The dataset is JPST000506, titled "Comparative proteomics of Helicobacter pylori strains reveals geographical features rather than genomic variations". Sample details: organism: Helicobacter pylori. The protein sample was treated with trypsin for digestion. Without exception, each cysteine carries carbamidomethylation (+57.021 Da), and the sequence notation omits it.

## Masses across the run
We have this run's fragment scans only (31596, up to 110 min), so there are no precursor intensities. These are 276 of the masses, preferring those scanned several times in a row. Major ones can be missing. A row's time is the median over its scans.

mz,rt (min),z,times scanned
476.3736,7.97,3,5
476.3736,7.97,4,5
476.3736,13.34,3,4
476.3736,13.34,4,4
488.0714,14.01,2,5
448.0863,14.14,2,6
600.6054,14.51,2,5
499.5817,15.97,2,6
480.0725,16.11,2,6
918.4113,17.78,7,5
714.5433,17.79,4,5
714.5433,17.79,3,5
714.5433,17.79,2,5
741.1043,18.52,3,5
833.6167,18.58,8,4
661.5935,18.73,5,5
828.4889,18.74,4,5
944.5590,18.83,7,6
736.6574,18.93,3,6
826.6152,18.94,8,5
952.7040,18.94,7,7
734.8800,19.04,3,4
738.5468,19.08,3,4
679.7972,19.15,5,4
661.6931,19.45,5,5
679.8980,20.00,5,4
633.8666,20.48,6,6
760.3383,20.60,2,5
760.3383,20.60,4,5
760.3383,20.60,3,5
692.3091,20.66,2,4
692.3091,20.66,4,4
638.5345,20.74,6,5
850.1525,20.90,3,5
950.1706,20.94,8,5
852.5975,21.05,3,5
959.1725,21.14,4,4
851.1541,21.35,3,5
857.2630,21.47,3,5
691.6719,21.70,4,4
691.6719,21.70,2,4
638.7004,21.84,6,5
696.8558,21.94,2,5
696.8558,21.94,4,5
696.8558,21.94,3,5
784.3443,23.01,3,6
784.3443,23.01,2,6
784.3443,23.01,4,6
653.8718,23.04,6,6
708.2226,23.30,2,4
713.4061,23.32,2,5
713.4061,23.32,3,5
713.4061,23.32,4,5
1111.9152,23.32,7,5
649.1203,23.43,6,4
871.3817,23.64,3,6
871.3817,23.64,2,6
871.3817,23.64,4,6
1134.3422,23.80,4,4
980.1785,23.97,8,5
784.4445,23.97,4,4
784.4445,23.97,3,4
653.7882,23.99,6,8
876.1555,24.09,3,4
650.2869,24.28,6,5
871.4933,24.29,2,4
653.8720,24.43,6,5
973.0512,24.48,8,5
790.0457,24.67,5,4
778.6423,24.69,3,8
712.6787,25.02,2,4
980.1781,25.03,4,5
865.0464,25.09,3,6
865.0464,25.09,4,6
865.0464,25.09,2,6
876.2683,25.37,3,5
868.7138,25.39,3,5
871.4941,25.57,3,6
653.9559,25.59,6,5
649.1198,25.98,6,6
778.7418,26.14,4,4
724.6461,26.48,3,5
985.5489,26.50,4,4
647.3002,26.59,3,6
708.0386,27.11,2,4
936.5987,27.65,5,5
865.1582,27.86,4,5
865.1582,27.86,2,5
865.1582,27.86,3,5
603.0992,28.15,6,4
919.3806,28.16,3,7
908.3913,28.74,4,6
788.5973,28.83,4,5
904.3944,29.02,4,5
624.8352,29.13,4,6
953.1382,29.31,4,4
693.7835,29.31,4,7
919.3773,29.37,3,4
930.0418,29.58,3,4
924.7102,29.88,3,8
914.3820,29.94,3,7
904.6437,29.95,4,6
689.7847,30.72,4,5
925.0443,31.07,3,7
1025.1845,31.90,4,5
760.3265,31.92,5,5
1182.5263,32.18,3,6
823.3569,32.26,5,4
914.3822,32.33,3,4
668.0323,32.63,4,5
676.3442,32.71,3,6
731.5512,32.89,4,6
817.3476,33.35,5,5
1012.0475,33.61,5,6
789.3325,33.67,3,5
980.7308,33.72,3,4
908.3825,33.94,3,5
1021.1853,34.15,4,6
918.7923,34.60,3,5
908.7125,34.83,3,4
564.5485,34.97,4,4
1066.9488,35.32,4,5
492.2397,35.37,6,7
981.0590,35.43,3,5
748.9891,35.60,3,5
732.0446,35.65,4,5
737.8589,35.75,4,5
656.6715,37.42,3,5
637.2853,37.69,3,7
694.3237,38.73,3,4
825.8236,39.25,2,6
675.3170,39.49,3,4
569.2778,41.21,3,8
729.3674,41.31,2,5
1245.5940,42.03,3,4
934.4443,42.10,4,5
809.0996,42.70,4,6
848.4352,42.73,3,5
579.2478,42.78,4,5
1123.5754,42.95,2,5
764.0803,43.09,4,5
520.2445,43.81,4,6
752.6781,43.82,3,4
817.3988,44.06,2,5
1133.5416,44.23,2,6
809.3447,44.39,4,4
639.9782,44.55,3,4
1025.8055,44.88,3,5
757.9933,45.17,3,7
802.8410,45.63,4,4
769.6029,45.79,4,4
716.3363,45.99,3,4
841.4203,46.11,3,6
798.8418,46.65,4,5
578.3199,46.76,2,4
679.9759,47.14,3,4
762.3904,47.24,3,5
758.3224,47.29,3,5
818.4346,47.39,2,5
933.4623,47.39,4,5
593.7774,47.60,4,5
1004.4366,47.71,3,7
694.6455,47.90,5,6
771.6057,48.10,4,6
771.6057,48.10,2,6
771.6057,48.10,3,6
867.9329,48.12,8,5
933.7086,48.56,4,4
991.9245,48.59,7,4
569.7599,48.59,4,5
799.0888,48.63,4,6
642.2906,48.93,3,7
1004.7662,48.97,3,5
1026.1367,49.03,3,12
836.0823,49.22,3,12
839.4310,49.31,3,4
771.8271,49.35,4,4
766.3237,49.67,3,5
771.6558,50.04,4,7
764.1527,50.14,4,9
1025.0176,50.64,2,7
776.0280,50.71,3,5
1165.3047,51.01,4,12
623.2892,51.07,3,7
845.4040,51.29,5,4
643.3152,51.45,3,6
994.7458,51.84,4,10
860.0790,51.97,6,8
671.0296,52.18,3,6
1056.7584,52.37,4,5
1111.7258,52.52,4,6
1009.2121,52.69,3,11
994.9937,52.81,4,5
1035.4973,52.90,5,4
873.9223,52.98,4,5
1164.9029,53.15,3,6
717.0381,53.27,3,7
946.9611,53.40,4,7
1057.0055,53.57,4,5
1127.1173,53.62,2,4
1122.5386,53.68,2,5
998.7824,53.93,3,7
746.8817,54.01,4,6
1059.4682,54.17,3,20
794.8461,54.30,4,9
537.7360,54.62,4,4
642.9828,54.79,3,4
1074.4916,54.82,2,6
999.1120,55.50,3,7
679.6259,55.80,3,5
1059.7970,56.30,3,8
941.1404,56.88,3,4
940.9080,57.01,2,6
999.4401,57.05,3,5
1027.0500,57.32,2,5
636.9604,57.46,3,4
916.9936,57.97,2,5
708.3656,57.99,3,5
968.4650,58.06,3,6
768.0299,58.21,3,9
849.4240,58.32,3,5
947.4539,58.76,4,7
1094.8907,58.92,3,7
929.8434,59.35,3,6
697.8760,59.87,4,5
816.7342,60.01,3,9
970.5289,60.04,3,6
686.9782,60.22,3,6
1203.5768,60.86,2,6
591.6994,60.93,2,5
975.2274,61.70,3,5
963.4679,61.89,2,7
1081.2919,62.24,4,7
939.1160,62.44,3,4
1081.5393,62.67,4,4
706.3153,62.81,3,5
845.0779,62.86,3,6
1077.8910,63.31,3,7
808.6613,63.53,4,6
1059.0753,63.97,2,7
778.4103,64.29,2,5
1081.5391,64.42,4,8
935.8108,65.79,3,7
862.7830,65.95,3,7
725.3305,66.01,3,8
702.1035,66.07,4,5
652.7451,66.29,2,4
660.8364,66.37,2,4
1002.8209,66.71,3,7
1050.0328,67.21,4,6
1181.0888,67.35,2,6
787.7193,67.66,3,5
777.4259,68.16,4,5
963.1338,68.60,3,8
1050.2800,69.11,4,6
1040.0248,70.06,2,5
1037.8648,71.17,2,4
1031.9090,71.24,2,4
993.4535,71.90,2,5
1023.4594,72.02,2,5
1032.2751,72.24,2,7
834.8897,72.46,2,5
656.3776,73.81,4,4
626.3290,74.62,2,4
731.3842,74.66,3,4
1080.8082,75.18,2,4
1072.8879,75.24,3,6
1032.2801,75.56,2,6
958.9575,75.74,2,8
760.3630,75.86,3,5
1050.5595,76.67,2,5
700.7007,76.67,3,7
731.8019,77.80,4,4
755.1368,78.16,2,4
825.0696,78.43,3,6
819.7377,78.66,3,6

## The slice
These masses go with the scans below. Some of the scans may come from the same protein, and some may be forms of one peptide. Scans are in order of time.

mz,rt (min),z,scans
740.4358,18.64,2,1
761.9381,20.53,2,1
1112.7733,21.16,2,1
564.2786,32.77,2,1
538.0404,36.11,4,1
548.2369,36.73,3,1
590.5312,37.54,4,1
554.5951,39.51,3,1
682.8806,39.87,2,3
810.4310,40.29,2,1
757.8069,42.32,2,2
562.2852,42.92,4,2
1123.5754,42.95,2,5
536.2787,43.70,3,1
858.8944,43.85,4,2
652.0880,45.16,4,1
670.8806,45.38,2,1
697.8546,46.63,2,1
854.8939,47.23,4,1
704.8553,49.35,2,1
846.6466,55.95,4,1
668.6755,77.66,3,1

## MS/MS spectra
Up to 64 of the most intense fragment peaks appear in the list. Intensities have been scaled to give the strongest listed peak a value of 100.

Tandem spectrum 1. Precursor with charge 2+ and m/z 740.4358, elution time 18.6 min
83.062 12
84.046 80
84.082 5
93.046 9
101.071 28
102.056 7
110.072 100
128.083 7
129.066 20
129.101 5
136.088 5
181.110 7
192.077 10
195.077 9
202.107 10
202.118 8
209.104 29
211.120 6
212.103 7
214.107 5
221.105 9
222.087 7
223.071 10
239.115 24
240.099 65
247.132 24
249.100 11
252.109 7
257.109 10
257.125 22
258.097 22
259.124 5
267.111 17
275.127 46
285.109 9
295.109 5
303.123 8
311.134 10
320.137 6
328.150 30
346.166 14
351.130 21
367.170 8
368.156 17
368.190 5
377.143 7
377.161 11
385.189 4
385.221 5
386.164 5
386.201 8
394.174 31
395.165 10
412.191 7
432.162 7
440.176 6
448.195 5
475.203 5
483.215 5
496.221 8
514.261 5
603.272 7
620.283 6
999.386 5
Fragment annotation: -
Top candidate: unknown

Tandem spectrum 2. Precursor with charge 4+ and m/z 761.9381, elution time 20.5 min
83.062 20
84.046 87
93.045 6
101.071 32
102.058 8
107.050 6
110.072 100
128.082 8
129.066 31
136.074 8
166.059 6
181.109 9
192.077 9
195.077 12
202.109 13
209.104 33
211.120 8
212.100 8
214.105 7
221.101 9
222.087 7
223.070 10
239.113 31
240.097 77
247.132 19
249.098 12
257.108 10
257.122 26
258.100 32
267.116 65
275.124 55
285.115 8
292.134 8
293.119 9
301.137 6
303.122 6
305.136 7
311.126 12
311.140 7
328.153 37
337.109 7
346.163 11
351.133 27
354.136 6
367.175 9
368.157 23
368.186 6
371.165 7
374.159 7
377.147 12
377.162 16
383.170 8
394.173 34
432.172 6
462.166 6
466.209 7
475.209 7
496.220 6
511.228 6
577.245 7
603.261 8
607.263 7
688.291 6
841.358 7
Fragment annotation: -
Top candidate: no reliable match

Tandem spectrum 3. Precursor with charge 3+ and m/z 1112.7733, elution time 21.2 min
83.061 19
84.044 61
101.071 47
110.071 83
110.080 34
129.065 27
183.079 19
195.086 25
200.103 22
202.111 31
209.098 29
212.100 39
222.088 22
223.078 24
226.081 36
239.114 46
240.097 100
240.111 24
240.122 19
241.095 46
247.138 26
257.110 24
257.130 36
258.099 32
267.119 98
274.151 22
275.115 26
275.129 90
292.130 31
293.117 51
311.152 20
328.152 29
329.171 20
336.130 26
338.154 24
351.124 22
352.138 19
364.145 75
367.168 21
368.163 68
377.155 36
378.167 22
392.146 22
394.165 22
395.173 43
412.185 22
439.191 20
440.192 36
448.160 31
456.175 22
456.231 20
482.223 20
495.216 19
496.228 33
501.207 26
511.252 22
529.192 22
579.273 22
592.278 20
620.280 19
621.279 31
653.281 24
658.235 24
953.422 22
Fragment annotation: -
Top candidate: no confident match

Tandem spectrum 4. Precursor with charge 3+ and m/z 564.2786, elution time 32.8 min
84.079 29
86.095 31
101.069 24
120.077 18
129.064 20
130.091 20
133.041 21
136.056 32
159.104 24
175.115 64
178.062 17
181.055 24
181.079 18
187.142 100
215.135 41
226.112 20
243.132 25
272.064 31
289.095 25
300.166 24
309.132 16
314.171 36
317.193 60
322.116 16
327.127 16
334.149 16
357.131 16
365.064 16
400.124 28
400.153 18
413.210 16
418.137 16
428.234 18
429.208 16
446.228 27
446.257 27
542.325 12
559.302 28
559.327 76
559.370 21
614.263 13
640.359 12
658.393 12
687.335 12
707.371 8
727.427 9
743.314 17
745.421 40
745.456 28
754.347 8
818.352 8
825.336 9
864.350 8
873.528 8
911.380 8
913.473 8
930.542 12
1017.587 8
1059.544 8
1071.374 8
Fragment annotation: y1 175.115; y3 317.193; y3^2 159.104; y4 446.228; y5 559.327; y6 658.393; y7 745.421; y10 1059.544; b2 215.135; b7 818.352; y3-17 300.166; y4-18 428.234; y4-17 429.208; y6-18 640.359; y7-18 727.427; y9-17 913.473; b5-18 614.263; b6-18 743.314; a2 187.142; int. IE 243.132; int. CQ 289.095; int. LEA 314.171; int. ECQ-18 400.124; int. ECQ 418.137; imm L/I 86.095; imm Q 101.069; imm C(cam) 133.041
Top candidate: TIECQEGQSVLEAAR (99%)

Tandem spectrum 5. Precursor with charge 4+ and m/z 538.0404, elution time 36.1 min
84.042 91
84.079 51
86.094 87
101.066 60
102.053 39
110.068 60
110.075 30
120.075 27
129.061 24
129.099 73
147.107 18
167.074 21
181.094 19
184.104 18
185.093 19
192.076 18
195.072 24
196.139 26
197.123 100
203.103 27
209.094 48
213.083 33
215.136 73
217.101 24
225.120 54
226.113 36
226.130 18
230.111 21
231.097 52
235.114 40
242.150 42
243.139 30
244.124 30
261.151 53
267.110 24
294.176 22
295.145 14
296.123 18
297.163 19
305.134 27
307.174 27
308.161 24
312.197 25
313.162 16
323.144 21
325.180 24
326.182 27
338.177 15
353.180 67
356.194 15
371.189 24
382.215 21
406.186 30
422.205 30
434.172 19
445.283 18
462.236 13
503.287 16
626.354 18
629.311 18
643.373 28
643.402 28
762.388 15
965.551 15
Fragment annotation: y1 147.107; y2 261.151; y4 445.283; y6 643.373; y9 965.551; b2 243.139; b3 371.189; y1-18 129.099; y2-17 244.124; y6-17 626.354; y7-17^2 382.215; b2-18 225.120; b3-18 353.180; a1 102.053; a2 215.136; int. NAH 323.144; int. LQN 356.194; imm E-18 84.042; imm K-17 84.079; imm L/I 86.094; imm H 110.068
Top candidate: ELQITQTELQNAHPTLANK (90%)

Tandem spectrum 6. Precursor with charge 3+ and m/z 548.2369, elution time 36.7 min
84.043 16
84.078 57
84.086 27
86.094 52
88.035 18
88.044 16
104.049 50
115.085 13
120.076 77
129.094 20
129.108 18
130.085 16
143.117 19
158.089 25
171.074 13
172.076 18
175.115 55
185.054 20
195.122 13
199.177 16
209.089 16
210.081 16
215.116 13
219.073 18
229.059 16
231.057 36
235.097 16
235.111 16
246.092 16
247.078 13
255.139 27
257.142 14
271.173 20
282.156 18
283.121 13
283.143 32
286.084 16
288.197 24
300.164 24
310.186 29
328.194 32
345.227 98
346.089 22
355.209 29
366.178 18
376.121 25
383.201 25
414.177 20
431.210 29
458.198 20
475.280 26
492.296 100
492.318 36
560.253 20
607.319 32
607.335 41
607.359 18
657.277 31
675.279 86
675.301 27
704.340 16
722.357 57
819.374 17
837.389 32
Fragment annotation: y1 175.115; y2 288.197; y3 345.227; y4 492.296; y5 607.319; y6 722.357; y7 837.389; b3 300.164; b4 431.210; b5 560.253; b6 675.279; y1-17 158.089; y2-17 271.173; y3-17 328.194; y4-17 475.280; y6-18 704.340; y7-18 819.374; b3-18 282.156; b3-17 283.143; b4-17 414.177; b6-18 657.277; int. GN 172.076; int. NM 246.092; int. DM 247.078; int. DDD 346.089; int. MED 376.121; imm E-18 84.043; imm L/I 86.094
Top candidate: KGNMEDMDDDFGLR (99%)

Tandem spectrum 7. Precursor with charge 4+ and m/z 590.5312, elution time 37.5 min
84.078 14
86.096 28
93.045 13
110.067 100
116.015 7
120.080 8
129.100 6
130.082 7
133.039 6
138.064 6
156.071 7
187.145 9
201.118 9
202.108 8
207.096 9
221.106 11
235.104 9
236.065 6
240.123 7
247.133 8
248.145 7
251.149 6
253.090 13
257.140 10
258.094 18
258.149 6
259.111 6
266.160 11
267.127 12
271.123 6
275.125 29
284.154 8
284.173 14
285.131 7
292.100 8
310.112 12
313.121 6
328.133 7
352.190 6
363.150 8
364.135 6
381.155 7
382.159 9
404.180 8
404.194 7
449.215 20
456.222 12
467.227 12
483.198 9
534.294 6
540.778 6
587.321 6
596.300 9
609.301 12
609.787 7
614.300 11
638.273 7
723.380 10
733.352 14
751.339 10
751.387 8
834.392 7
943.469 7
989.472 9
Fragment annotation: y2 284.173; y4 456.222; b2 275.125; b2^2 138.064; b5 638.273; b6 751.339; b8 989.472; b10^2 609.301; y1-18 129.100; y1-17 130.082; y2-18 266.160; y3-17 382.159; b3-18 404.180; b6-18 733.352; b16-18^2 943.469; a1 110.067; a2 247.133; int. IH 251.149; int. DH 253.090; int. HF-28 257.140; int. HF 285.131; int. GDH 310.112; int. AGDH 381.155; int. DTIH 467.227; imm K-17 84.078; imm L/I 86.096; imm F 120.080
Top candidate: HHFDTIHTLDILDCNAGDHK (90%)

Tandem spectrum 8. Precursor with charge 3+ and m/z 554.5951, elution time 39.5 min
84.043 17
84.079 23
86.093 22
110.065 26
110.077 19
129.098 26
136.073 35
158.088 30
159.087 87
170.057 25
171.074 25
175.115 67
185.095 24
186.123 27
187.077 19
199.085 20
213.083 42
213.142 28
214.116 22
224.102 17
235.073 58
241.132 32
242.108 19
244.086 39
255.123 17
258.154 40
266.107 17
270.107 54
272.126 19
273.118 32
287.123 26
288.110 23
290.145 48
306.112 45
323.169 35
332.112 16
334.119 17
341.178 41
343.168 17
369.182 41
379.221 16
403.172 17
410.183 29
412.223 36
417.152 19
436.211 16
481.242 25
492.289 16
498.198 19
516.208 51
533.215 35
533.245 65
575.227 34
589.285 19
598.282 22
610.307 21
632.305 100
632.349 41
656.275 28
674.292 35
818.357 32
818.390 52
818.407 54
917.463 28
Fragment annotation: y1 175.115; y2 290.145; y4 533.245; y5 632.305; y6 818.390; y7 917.463; b2 235.073; b3 306.112; b4 403.172; b6 575.227; b7 674.292; y1-17 158.088; y2-18 272.126; y2-17 273.118; y4-17 516.208; b3-18 288.110; b7-18 656.275; int. PDG 270.107; int. VNE 343.168; int. PDGV 369.182; imm E-18 84.043
Top candidate: M(+15.99)SAPDGVAVWVNEDR (99%)

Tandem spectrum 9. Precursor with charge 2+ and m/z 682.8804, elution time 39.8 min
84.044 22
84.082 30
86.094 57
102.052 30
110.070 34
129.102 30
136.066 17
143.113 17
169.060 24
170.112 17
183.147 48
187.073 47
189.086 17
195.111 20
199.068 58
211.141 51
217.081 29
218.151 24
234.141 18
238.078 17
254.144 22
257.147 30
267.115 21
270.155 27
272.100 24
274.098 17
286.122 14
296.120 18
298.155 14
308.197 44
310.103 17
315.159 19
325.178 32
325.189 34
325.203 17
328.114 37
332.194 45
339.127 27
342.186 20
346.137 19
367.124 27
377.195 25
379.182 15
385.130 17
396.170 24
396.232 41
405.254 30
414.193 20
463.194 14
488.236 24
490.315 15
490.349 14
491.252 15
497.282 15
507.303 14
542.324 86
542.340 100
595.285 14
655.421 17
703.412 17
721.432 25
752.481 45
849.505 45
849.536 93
Fragment annotation: y2 218.151; y3 332.194; y5 542.324; y6 655.421; y7 752.481; y8 849.505; b2 217.081; b3 346.137; y1-18 129.102; y3-17 315.159; b2-18 199.068; b3-18 328.114; b4-18 385.130; b6-18 595.285; a1 102.052; a2 189.086; int. IPP 308.197; int. PLN 325.189; int. PLNA 396.232; int. PPLP 405.254; imm E-18 84.044; imm K-17 84.082; imm L/I 86.094
Top candidate: ESEGIPPLPLNAK (99%)

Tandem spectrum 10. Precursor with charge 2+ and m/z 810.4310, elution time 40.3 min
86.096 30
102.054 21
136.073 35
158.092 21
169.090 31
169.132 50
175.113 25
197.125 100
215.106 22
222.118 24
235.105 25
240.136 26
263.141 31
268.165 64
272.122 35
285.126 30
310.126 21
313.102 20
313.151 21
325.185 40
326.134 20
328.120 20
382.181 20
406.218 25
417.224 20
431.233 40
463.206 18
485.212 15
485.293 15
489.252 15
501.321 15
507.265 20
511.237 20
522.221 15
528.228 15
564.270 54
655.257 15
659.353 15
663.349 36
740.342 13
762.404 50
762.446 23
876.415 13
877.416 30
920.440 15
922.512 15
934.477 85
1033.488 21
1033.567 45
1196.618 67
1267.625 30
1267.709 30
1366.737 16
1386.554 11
Fragment annotation: y1 175.113; y4 406.218; y5 507.265; y6 564.270; y7 663.349; y8 762.404; y9 877.416; y10 934.477; y11 1033.488; y12 1196.618; y13 1267.625; y14 1366.737; y1-17 158.092; y5-18 489.252; int. PVA 268.165; int. VGD 272.122; int. PVAY 431.233; imm Y 136.073
Top candidate: GVPVAYVGDVVGTGSSR (99%)

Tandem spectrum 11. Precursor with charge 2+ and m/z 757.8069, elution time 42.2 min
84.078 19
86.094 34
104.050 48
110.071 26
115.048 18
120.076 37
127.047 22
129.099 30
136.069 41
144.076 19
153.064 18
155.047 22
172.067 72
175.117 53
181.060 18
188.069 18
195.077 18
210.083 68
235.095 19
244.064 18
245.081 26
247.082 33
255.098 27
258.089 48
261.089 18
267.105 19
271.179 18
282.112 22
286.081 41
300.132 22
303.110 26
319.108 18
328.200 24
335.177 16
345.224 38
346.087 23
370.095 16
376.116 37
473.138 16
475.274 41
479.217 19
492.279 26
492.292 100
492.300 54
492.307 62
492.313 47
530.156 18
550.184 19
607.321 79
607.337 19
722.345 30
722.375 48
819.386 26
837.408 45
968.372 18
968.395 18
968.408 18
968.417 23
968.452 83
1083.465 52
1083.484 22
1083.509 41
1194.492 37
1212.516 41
Against scan 6, the neutral mass is about 128.09 Da lighter. Shared peaks include scan 6's y1, y3, y4, y5 and y6.
Fragment annotation: y1 175.117; y3 345.224; y4 492.292; y5 607.321; y6 722.345; y8 968.417; y9 1083.465; y10 1212.516; b2 172.067; b3 303.110; y2-17 271.179; y3-17 328.200; y4-17 475.274; y7-18 819.386; y10-18 1194.492; b2-17 155.047; b3-17 286.081; b5-17 530.156; a2 144.076; int. DDD 346.087; int. MED 376.116; imm L/I 86.094
Top candidate: GNMEDMDDDFGLR (99%)

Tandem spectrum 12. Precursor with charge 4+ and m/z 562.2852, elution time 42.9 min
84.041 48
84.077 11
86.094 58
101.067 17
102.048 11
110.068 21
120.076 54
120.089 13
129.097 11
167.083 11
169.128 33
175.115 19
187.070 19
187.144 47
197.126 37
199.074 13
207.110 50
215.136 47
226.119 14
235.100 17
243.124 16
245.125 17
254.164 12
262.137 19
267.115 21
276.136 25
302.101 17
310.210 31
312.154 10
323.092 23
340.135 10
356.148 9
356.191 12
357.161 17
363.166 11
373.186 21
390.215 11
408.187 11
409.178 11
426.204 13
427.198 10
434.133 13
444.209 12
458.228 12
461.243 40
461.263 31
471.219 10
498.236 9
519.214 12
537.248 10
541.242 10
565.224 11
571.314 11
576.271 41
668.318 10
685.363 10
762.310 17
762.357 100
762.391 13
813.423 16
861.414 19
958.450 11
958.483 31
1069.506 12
Fragment annotation: y1 175.115; y3 390.215; y4 461.243; y5 576.271; y7 762.357; y8 861.414; y9 958.450; b2 215.136; b5 571.314; b6 685.363; b7 813.423; y2-17 245.125; y3-17 373.186; y4-17 444.209; y9-17^2 471.219; y10-17 1069.506; b2-18 197.126; b3-18 310.210; b6-17 668.318; a2 187.144; int. GE 187.070; int. QP 226.119; int. FQ 276.136; int. GED 302.101; int. NQL 356.191; int. SFQ 363.166; int. TLEN 458.228; imm L/I 86.094
Top candidate: ITLENNQLSFQPVGEDAQSR (99%)

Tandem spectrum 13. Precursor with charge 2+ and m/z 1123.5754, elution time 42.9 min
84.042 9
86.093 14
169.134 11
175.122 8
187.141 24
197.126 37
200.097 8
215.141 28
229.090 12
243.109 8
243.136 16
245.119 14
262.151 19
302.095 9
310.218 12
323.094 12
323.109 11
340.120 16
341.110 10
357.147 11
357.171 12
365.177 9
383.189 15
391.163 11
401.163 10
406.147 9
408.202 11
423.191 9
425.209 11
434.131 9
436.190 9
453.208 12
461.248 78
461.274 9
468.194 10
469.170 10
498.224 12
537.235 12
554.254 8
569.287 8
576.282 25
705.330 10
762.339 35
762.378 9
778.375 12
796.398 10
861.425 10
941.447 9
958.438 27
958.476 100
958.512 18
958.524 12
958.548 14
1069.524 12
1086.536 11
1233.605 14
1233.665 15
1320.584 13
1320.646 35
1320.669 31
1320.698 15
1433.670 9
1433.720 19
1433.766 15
Same neutral mass as scan 12, in a different charge state and at about the same time. Recurring here: scan 12's b2, y4, y5 and y8.
Fragment annotation: y1 175.122; y2 262.151; y4 461.248; y5 576.282; y6 705.330; y7 762.339; y8 861.425; y9 958.476; y10 1086.536; y11 1233.605; y12 1320.646; y13 1433.720; b2 215.141; y9-17 941.447; y10-17 1069.524; b2-18 197.126; b3-18 310.218; b7-17 796.398; a2 187.141; int. NQ 243.109; int. LE 243.136; int. PVGED 498.224
Top candidate: ITLENNQLSFQPVGEDAQSR (99%)

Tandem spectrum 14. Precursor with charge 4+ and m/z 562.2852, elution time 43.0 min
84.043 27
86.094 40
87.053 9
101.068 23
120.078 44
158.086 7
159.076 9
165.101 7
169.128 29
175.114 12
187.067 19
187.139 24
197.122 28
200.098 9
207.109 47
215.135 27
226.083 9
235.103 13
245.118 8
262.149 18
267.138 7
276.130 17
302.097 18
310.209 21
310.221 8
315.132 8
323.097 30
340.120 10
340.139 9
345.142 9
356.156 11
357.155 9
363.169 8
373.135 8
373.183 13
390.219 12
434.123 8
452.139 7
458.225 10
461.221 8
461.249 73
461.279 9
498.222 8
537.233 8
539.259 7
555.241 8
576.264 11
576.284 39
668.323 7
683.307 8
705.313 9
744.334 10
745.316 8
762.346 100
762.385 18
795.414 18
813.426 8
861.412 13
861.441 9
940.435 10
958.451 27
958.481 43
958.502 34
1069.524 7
The same precursor as scan 12 and at about the same time. Recurring here: that scan's b7, y1, y3, y4, y5, y7, y8 and y9.
Fragment annotation: y1 175.114; y2 262.149; y3 390.219; y4 461.249; y5 576.264; y6 705.313; y7 762.346; y8 861.412; y9 958.451; b2 215.135; b7 813.426; y2-17 245.118; y3-17 373.183; y7-18 744.334; y7-17 745.316; y9-18 940.435; y10-17 1069.524; b2-18 197.122; b3-18 310.209; b6-17 668.323; b7-18 795.414; a2 187.139; int. GE-28 159.076; int. GE 187.067; int. AQ 200.098; int. SF-28 207.109; int. SF 235.103; int. FQ 276.130; int. GED 302.097; int. DAQ 315.132; int. NNQ 357.155; int. SFQ 363.169; int. GEDA 373.135; int. TLEN 458.225; int. PVGED 498.222; imm E-18 84.043; imm L/I 86.094; imm N 87.053; imm Q 101.068; imm F 120.078
Top candidate: ITLENNQLSFQPVGEDAQSR (99%)

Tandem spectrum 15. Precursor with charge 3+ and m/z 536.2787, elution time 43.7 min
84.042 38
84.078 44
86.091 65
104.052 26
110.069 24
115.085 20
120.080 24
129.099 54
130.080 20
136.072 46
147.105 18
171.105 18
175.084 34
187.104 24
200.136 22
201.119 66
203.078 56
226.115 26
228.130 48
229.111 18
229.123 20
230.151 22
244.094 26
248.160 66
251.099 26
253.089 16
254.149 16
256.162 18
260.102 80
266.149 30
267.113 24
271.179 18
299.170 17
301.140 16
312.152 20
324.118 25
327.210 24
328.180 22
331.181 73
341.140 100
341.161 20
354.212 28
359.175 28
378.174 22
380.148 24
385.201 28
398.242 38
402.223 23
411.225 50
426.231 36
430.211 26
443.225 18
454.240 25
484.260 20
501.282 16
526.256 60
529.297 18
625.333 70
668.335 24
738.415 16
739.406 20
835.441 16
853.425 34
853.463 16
Fragment annotation: y2 248.160; y3 411.225; y4 526.256; y5 625.333; y6 738.415; y7 853.425; b2 203.078; b3 260.102; b4 359.175; b6 529.297; y1-18 129.099; y2-18 230.151; y7-18 835.441; b4-18 341.161; a2 175.084; a4 331.181; a6 501.282; int. GVV 256.162; int. PQD 341.140; int. DYT 380.148; int. PQDIVD 668.335; imm Q-17 84.042; imm K-17 84.078; imm M 104.052
Top candidate: MAGVVAPQDIVDYTK (99%)

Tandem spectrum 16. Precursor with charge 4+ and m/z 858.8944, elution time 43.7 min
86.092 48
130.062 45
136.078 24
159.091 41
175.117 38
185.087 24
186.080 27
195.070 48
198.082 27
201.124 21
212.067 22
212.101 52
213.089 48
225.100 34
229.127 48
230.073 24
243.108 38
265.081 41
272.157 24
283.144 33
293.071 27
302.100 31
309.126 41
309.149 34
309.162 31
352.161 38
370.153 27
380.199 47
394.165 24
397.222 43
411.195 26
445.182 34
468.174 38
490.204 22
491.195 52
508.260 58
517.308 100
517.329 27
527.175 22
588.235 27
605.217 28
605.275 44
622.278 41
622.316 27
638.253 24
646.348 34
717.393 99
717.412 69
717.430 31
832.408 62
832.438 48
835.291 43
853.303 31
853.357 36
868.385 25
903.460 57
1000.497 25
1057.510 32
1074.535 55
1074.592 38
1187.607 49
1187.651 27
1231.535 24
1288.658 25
Fragment annotation: y1 175.117; y5 517.308; y6 646.348; y7 717.393; y8 832.408; y9 903.460; y11 1074.535; y12 1187.607; y13 1288.658; b2 212.101; b4 490.204; b5 605.217; b7 853.303; y2-17 229.127; y10-17 1000.497; y11-17 1057.510; b2-17 195.070; b3-18 309.126; b7-18 835.291; int. GNA 243.108; int. TLG 272.157; int. PNA 283.144; int. PPNA 380.199; int. PNAQ 411.195; int. YDM(+15.99)T 527.175; imm Y 136.078; imm W 159.091
Top candidate: NPDYDM(+15.99)TPPNAQNPSANDWTLGNADAEGTLAR (90%)

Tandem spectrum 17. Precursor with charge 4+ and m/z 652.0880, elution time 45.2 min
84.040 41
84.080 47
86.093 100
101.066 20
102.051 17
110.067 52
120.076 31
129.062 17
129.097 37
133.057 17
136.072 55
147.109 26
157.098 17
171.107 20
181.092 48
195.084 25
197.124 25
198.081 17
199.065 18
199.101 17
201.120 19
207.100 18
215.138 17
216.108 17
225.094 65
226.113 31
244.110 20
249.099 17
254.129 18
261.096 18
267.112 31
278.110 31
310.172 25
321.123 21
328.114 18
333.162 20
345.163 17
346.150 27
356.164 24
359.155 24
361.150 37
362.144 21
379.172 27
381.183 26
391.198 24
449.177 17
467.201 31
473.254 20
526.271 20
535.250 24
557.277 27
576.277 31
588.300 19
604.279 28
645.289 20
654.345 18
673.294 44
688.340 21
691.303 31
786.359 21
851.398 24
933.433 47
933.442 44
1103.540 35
Fragment annotation: y1 147.109; y2 310.172; y3 473.254; y5 688.340; y6 851.398; b2 225.094; b4 467.201; b5 604.279; b6 691.303; b6^2 346.150; b8 933.433; b10 1103.540; y4-17 557.277; b3-18 321.123; b4-18 449.177; b6-18 673.294; b7-18 786.359; a5 576.277; int. IYN 391.198; imm K-17 84.080
Top candidate: SHNQHSIEIGVQIPTIYNTYYK (99%)

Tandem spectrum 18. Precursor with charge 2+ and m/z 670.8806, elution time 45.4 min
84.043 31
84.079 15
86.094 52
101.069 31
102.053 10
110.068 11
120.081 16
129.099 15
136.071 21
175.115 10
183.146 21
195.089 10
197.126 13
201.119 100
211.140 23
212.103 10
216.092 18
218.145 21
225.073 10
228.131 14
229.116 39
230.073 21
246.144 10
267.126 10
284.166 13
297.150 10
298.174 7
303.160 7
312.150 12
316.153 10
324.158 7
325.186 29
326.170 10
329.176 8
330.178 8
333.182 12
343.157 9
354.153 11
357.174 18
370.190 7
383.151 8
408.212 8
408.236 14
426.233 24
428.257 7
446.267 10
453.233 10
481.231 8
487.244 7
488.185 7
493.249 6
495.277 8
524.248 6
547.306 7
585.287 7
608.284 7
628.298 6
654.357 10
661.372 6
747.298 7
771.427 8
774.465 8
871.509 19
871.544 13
Fragment annotation: y2 218.145; y3 333.182; y4 446.267; y5 547.306; y6 661.372; y7 774.465; y8 871.509; b2 229.116; b3 357.174; y3-17 316.153; y4-18 428.257; b4-17 453.233; a2 201.119; a3 329.176; int. PLN 325.186; int. PLNTID 654.357; imm Q-17 84.043; imm K-17 84.079; imm L/I 86.094
Top candidate: DLQIPLNTIDAK (99%)

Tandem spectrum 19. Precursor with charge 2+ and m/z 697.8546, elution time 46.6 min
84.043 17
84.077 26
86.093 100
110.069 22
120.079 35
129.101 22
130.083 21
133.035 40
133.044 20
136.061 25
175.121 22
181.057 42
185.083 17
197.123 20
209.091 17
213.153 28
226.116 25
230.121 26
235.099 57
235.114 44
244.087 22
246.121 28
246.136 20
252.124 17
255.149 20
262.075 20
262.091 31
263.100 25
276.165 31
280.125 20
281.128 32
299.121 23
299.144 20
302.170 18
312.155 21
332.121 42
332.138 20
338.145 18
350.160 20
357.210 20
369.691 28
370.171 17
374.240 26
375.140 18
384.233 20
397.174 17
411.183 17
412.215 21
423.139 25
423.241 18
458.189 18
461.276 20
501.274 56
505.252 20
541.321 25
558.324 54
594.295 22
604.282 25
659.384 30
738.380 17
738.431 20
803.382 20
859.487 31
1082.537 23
Fragment annotation: y3 374.240; y4 461.276; y5 558.324; y6 659.384; y8 859.487; b2 263.100; b3 423.139; y1-18 129.101; y1-17 130.083; y3-17 357.210; a2 235.114; imm F 120.079; imm C(cam) 133.044
Top candidate: DFCISITPSNLK (99%)

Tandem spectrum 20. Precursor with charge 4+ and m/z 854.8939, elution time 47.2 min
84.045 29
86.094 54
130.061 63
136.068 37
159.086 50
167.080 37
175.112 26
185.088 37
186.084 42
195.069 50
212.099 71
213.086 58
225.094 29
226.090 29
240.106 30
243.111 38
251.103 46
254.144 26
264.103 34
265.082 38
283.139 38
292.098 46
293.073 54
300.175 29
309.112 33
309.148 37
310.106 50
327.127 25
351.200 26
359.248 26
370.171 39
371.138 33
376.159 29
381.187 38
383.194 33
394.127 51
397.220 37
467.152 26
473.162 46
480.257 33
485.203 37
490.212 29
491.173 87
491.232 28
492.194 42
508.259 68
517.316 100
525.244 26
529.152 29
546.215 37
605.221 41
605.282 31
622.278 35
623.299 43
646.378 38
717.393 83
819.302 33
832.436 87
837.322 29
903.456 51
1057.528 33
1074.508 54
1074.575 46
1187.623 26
Relative to scan 16, this peptide measures about 16.00 Da lighter. Shared peaks include scan 16's b2, b4, b5, y5, y7, y9 and y12.
Fragment annotation: y3 359.248; y5 517.316; y6 646.378; y7 717.393; y8 832.436; y9 903.456; y11 1074.508; y12 1187.623; b2 212.099; b3 327.127; b4 490.212; b5 605.221; b7 837.322; y11-17 1057.528; b2-17 195.069; b3-18 309.112; b3-17 310.106; b4-17 473.162; b7-18 819.302; int. GNA 243.111; int. PNA 283.139; int. NPSA 370.171; int. PDY 376.159; int. DYD 394.127; int. PSAND 485.203; int. PPNAQ 508.259; int. PNAQN 525.244; imm E-18 84.045; imm L/I 86.094
Top candidate: NPDYDMTPPNAQNPSANDWTLGNADAEGTLAR (90%)

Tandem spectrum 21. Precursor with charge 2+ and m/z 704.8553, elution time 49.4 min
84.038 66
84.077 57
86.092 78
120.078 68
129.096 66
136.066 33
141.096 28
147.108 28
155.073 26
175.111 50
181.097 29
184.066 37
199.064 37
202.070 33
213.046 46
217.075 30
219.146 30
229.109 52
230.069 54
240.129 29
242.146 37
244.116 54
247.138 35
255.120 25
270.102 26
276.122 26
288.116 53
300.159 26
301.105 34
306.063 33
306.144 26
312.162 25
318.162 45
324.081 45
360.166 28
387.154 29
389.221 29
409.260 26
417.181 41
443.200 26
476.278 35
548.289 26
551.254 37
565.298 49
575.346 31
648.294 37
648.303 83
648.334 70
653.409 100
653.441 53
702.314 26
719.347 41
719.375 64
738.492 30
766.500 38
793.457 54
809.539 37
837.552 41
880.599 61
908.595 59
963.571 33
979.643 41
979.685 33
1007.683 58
Fragment annotation: y4 476.278; y5 575.346; y7 793.457; y9 963.571; b2-17 213.046; imm F 120.078
Top candidate: NDSEAVAFVESLK (90%)

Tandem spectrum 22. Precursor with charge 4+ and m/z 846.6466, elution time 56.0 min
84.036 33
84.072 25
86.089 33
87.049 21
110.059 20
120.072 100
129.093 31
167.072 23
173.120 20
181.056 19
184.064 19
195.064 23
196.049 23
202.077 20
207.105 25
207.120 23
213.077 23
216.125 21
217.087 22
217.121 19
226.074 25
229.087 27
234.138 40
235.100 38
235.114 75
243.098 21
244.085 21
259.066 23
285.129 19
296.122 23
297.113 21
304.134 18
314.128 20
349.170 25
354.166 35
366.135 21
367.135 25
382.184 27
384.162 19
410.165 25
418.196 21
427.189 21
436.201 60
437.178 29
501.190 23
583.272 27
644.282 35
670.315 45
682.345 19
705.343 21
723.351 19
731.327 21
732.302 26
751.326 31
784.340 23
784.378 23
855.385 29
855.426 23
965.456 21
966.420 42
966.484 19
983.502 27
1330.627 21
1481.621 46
Fragment annotation: y2 234.138; y3 349.170; y4 436.201; y5 583.272; y6 670.315; y7 784.340; y8 855.385; b9^3 384.162; y2-18 216.125; y2-17 217.121; y4-18 418.196; y9-18 965.456; y9-17 966.420; b2-18 259.066; b4-18 501.190; b6-18 751.326; b12-18 1481.621; int. PHF 382.184; int. FFD 410.165; int. PHFFD 644.282
Top candidate: EM(+15.99)QNLHPHFFDSLENAFNNVQANSFSDSK (90%)

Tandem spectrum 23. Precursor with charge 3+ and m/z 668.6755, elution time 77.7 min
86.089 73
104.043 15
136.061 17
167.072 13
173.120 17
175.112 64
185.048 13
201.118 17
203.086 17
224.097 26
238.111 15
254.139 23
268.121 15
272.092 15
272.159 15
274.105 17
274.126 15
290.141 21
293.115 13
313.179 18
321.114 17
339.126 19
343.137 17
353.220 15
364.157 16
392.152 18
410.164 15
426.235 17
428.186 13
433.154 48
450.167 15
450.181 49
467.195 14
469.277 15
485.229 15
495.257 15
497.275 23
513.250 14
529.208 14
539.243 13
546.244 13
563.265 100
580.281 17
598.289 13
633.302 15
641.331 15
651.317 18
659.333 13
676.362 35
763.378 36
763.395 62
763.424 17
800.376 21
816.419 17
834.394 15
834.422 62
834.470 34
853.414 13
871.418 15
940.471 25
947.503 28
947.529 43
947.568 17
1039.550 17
Fragment annotation: y2 290.141; y3 450.181; y4 563.265; y5 676.362; y6 763.378; y7 834.422; y8 947.503; b5 428.186; b7 598.289; b9 800.376; b10 871.418; y3-17 433.154; y4-17 546.244; y5-17 659.333; y7-18 816.419; b4-18 339.126; b5-18 410.164; b6-18 467.195; b7-18 580.281; b8-18 651.317; b10-18 853.414; int. IAS 272.159; int. AMA 274.126; int. PSAGI 426.235; int. PSAGIA 497.275
Top candidate: DGPSAGIAMASVIASILCDR (99%)

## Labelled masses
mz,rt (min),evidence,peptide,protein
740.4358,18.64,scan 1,unlabelled,-
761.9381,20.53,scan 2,unlabelled,-
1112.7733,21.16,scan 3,unlabelled,-
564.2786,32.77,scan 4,TIECQEGQSVLEAAR,NADH-quinone oxidoreductase subunit G (A0A7Z6V1K2)
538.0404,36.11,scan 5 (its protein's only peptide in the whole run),ELQITQTELQNAHPTLANK,tenA (rests on one peptide)
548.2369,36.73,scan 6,KGNMEDMDDDFGLR,DUF1104 domain-containing protein (A0A7K1P0Q4)
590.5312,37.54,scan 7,HHFDTIHTLDILDCNAGDHK,Saccharopine dehydrogenase family protein (A0A0M0MVJ3)
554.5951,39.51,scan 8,M(+15.99)SAPDGVAVWVNEDR,4Fe-4S dicluster domain-containing protein (A0A438PWP9)
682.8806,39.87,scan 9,ESEGIPPLPLNAK,a variant or close relative of acnB
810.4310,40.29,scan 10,GVPVAYVGDVVGTGSSR,acnB
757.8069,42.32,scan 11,GNMEDMDDDFGLR,DUF1104 domain-containing protein (A0A7K1P0Q4)
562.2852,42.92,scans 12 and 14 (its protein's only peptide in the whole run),ITLENNQLSFQPVGEDAQSR,rplF (rests on one peptide)
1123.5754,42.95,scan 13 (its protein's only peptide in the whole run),ITLENNQLSFQPVGEDAQSR,rplF (rests on one peptide)
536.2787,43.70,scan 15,MAGVVAPQDIVDYTK,DUF1104 domain-containing protein (A0A7K1P0Q4)
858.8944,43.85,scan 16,NPDYDM(+15.99)TPPNAQNPSANDWTLGNADAEGTLAR,Heme transporter BhuA (A0AAD1DAA1)
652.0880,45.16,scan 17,SHNQHSIEIGVQIPTIYNTYYK,Membrane protein (A0A1A9H8U9)
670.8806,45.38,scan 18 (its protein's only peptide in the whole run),DLQIPLNTIDAK,guaA (rests on one peptide)
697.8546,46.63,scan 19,DFCISITPSNLK,lon
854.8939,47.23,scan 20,NPDYDMTPPNAQNPSANDWTLGNADAEGTLAR,Heme transporter BhuA (A0AAD1DAA1)
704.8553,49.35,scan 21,NDSEAVAFVESLK,metB
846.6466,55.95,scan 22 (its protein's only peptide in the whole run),EM(+15.99)QNLHPHFFDSLENAFNNVQANSFSDSK,tRNA 2-thiocytidine(32) synthetase TtcA (A0A0L0Q1R1) (rests on one peptide)
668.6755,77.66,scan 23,DGPSAGIAMASVIASILCDR,lon

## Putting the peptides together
- Scans 6, 11 and 15: 3 peptides of DUF1104 domain-containing protein (F7218_05370, A0A7K1P0Q4). These scans cover residues 34-48 and 98-111 of its 156 residues.
- Scans 9 and 10: 2 peptides of Aconitate hydratase B (acnB, P56418) or of its close relatives.
- Scans 19 and 23: 2 peptides of Lon protease (lon, A0A6F8EKQ1). These scans cover residues 606-617 and 737-756 of its 834 residues.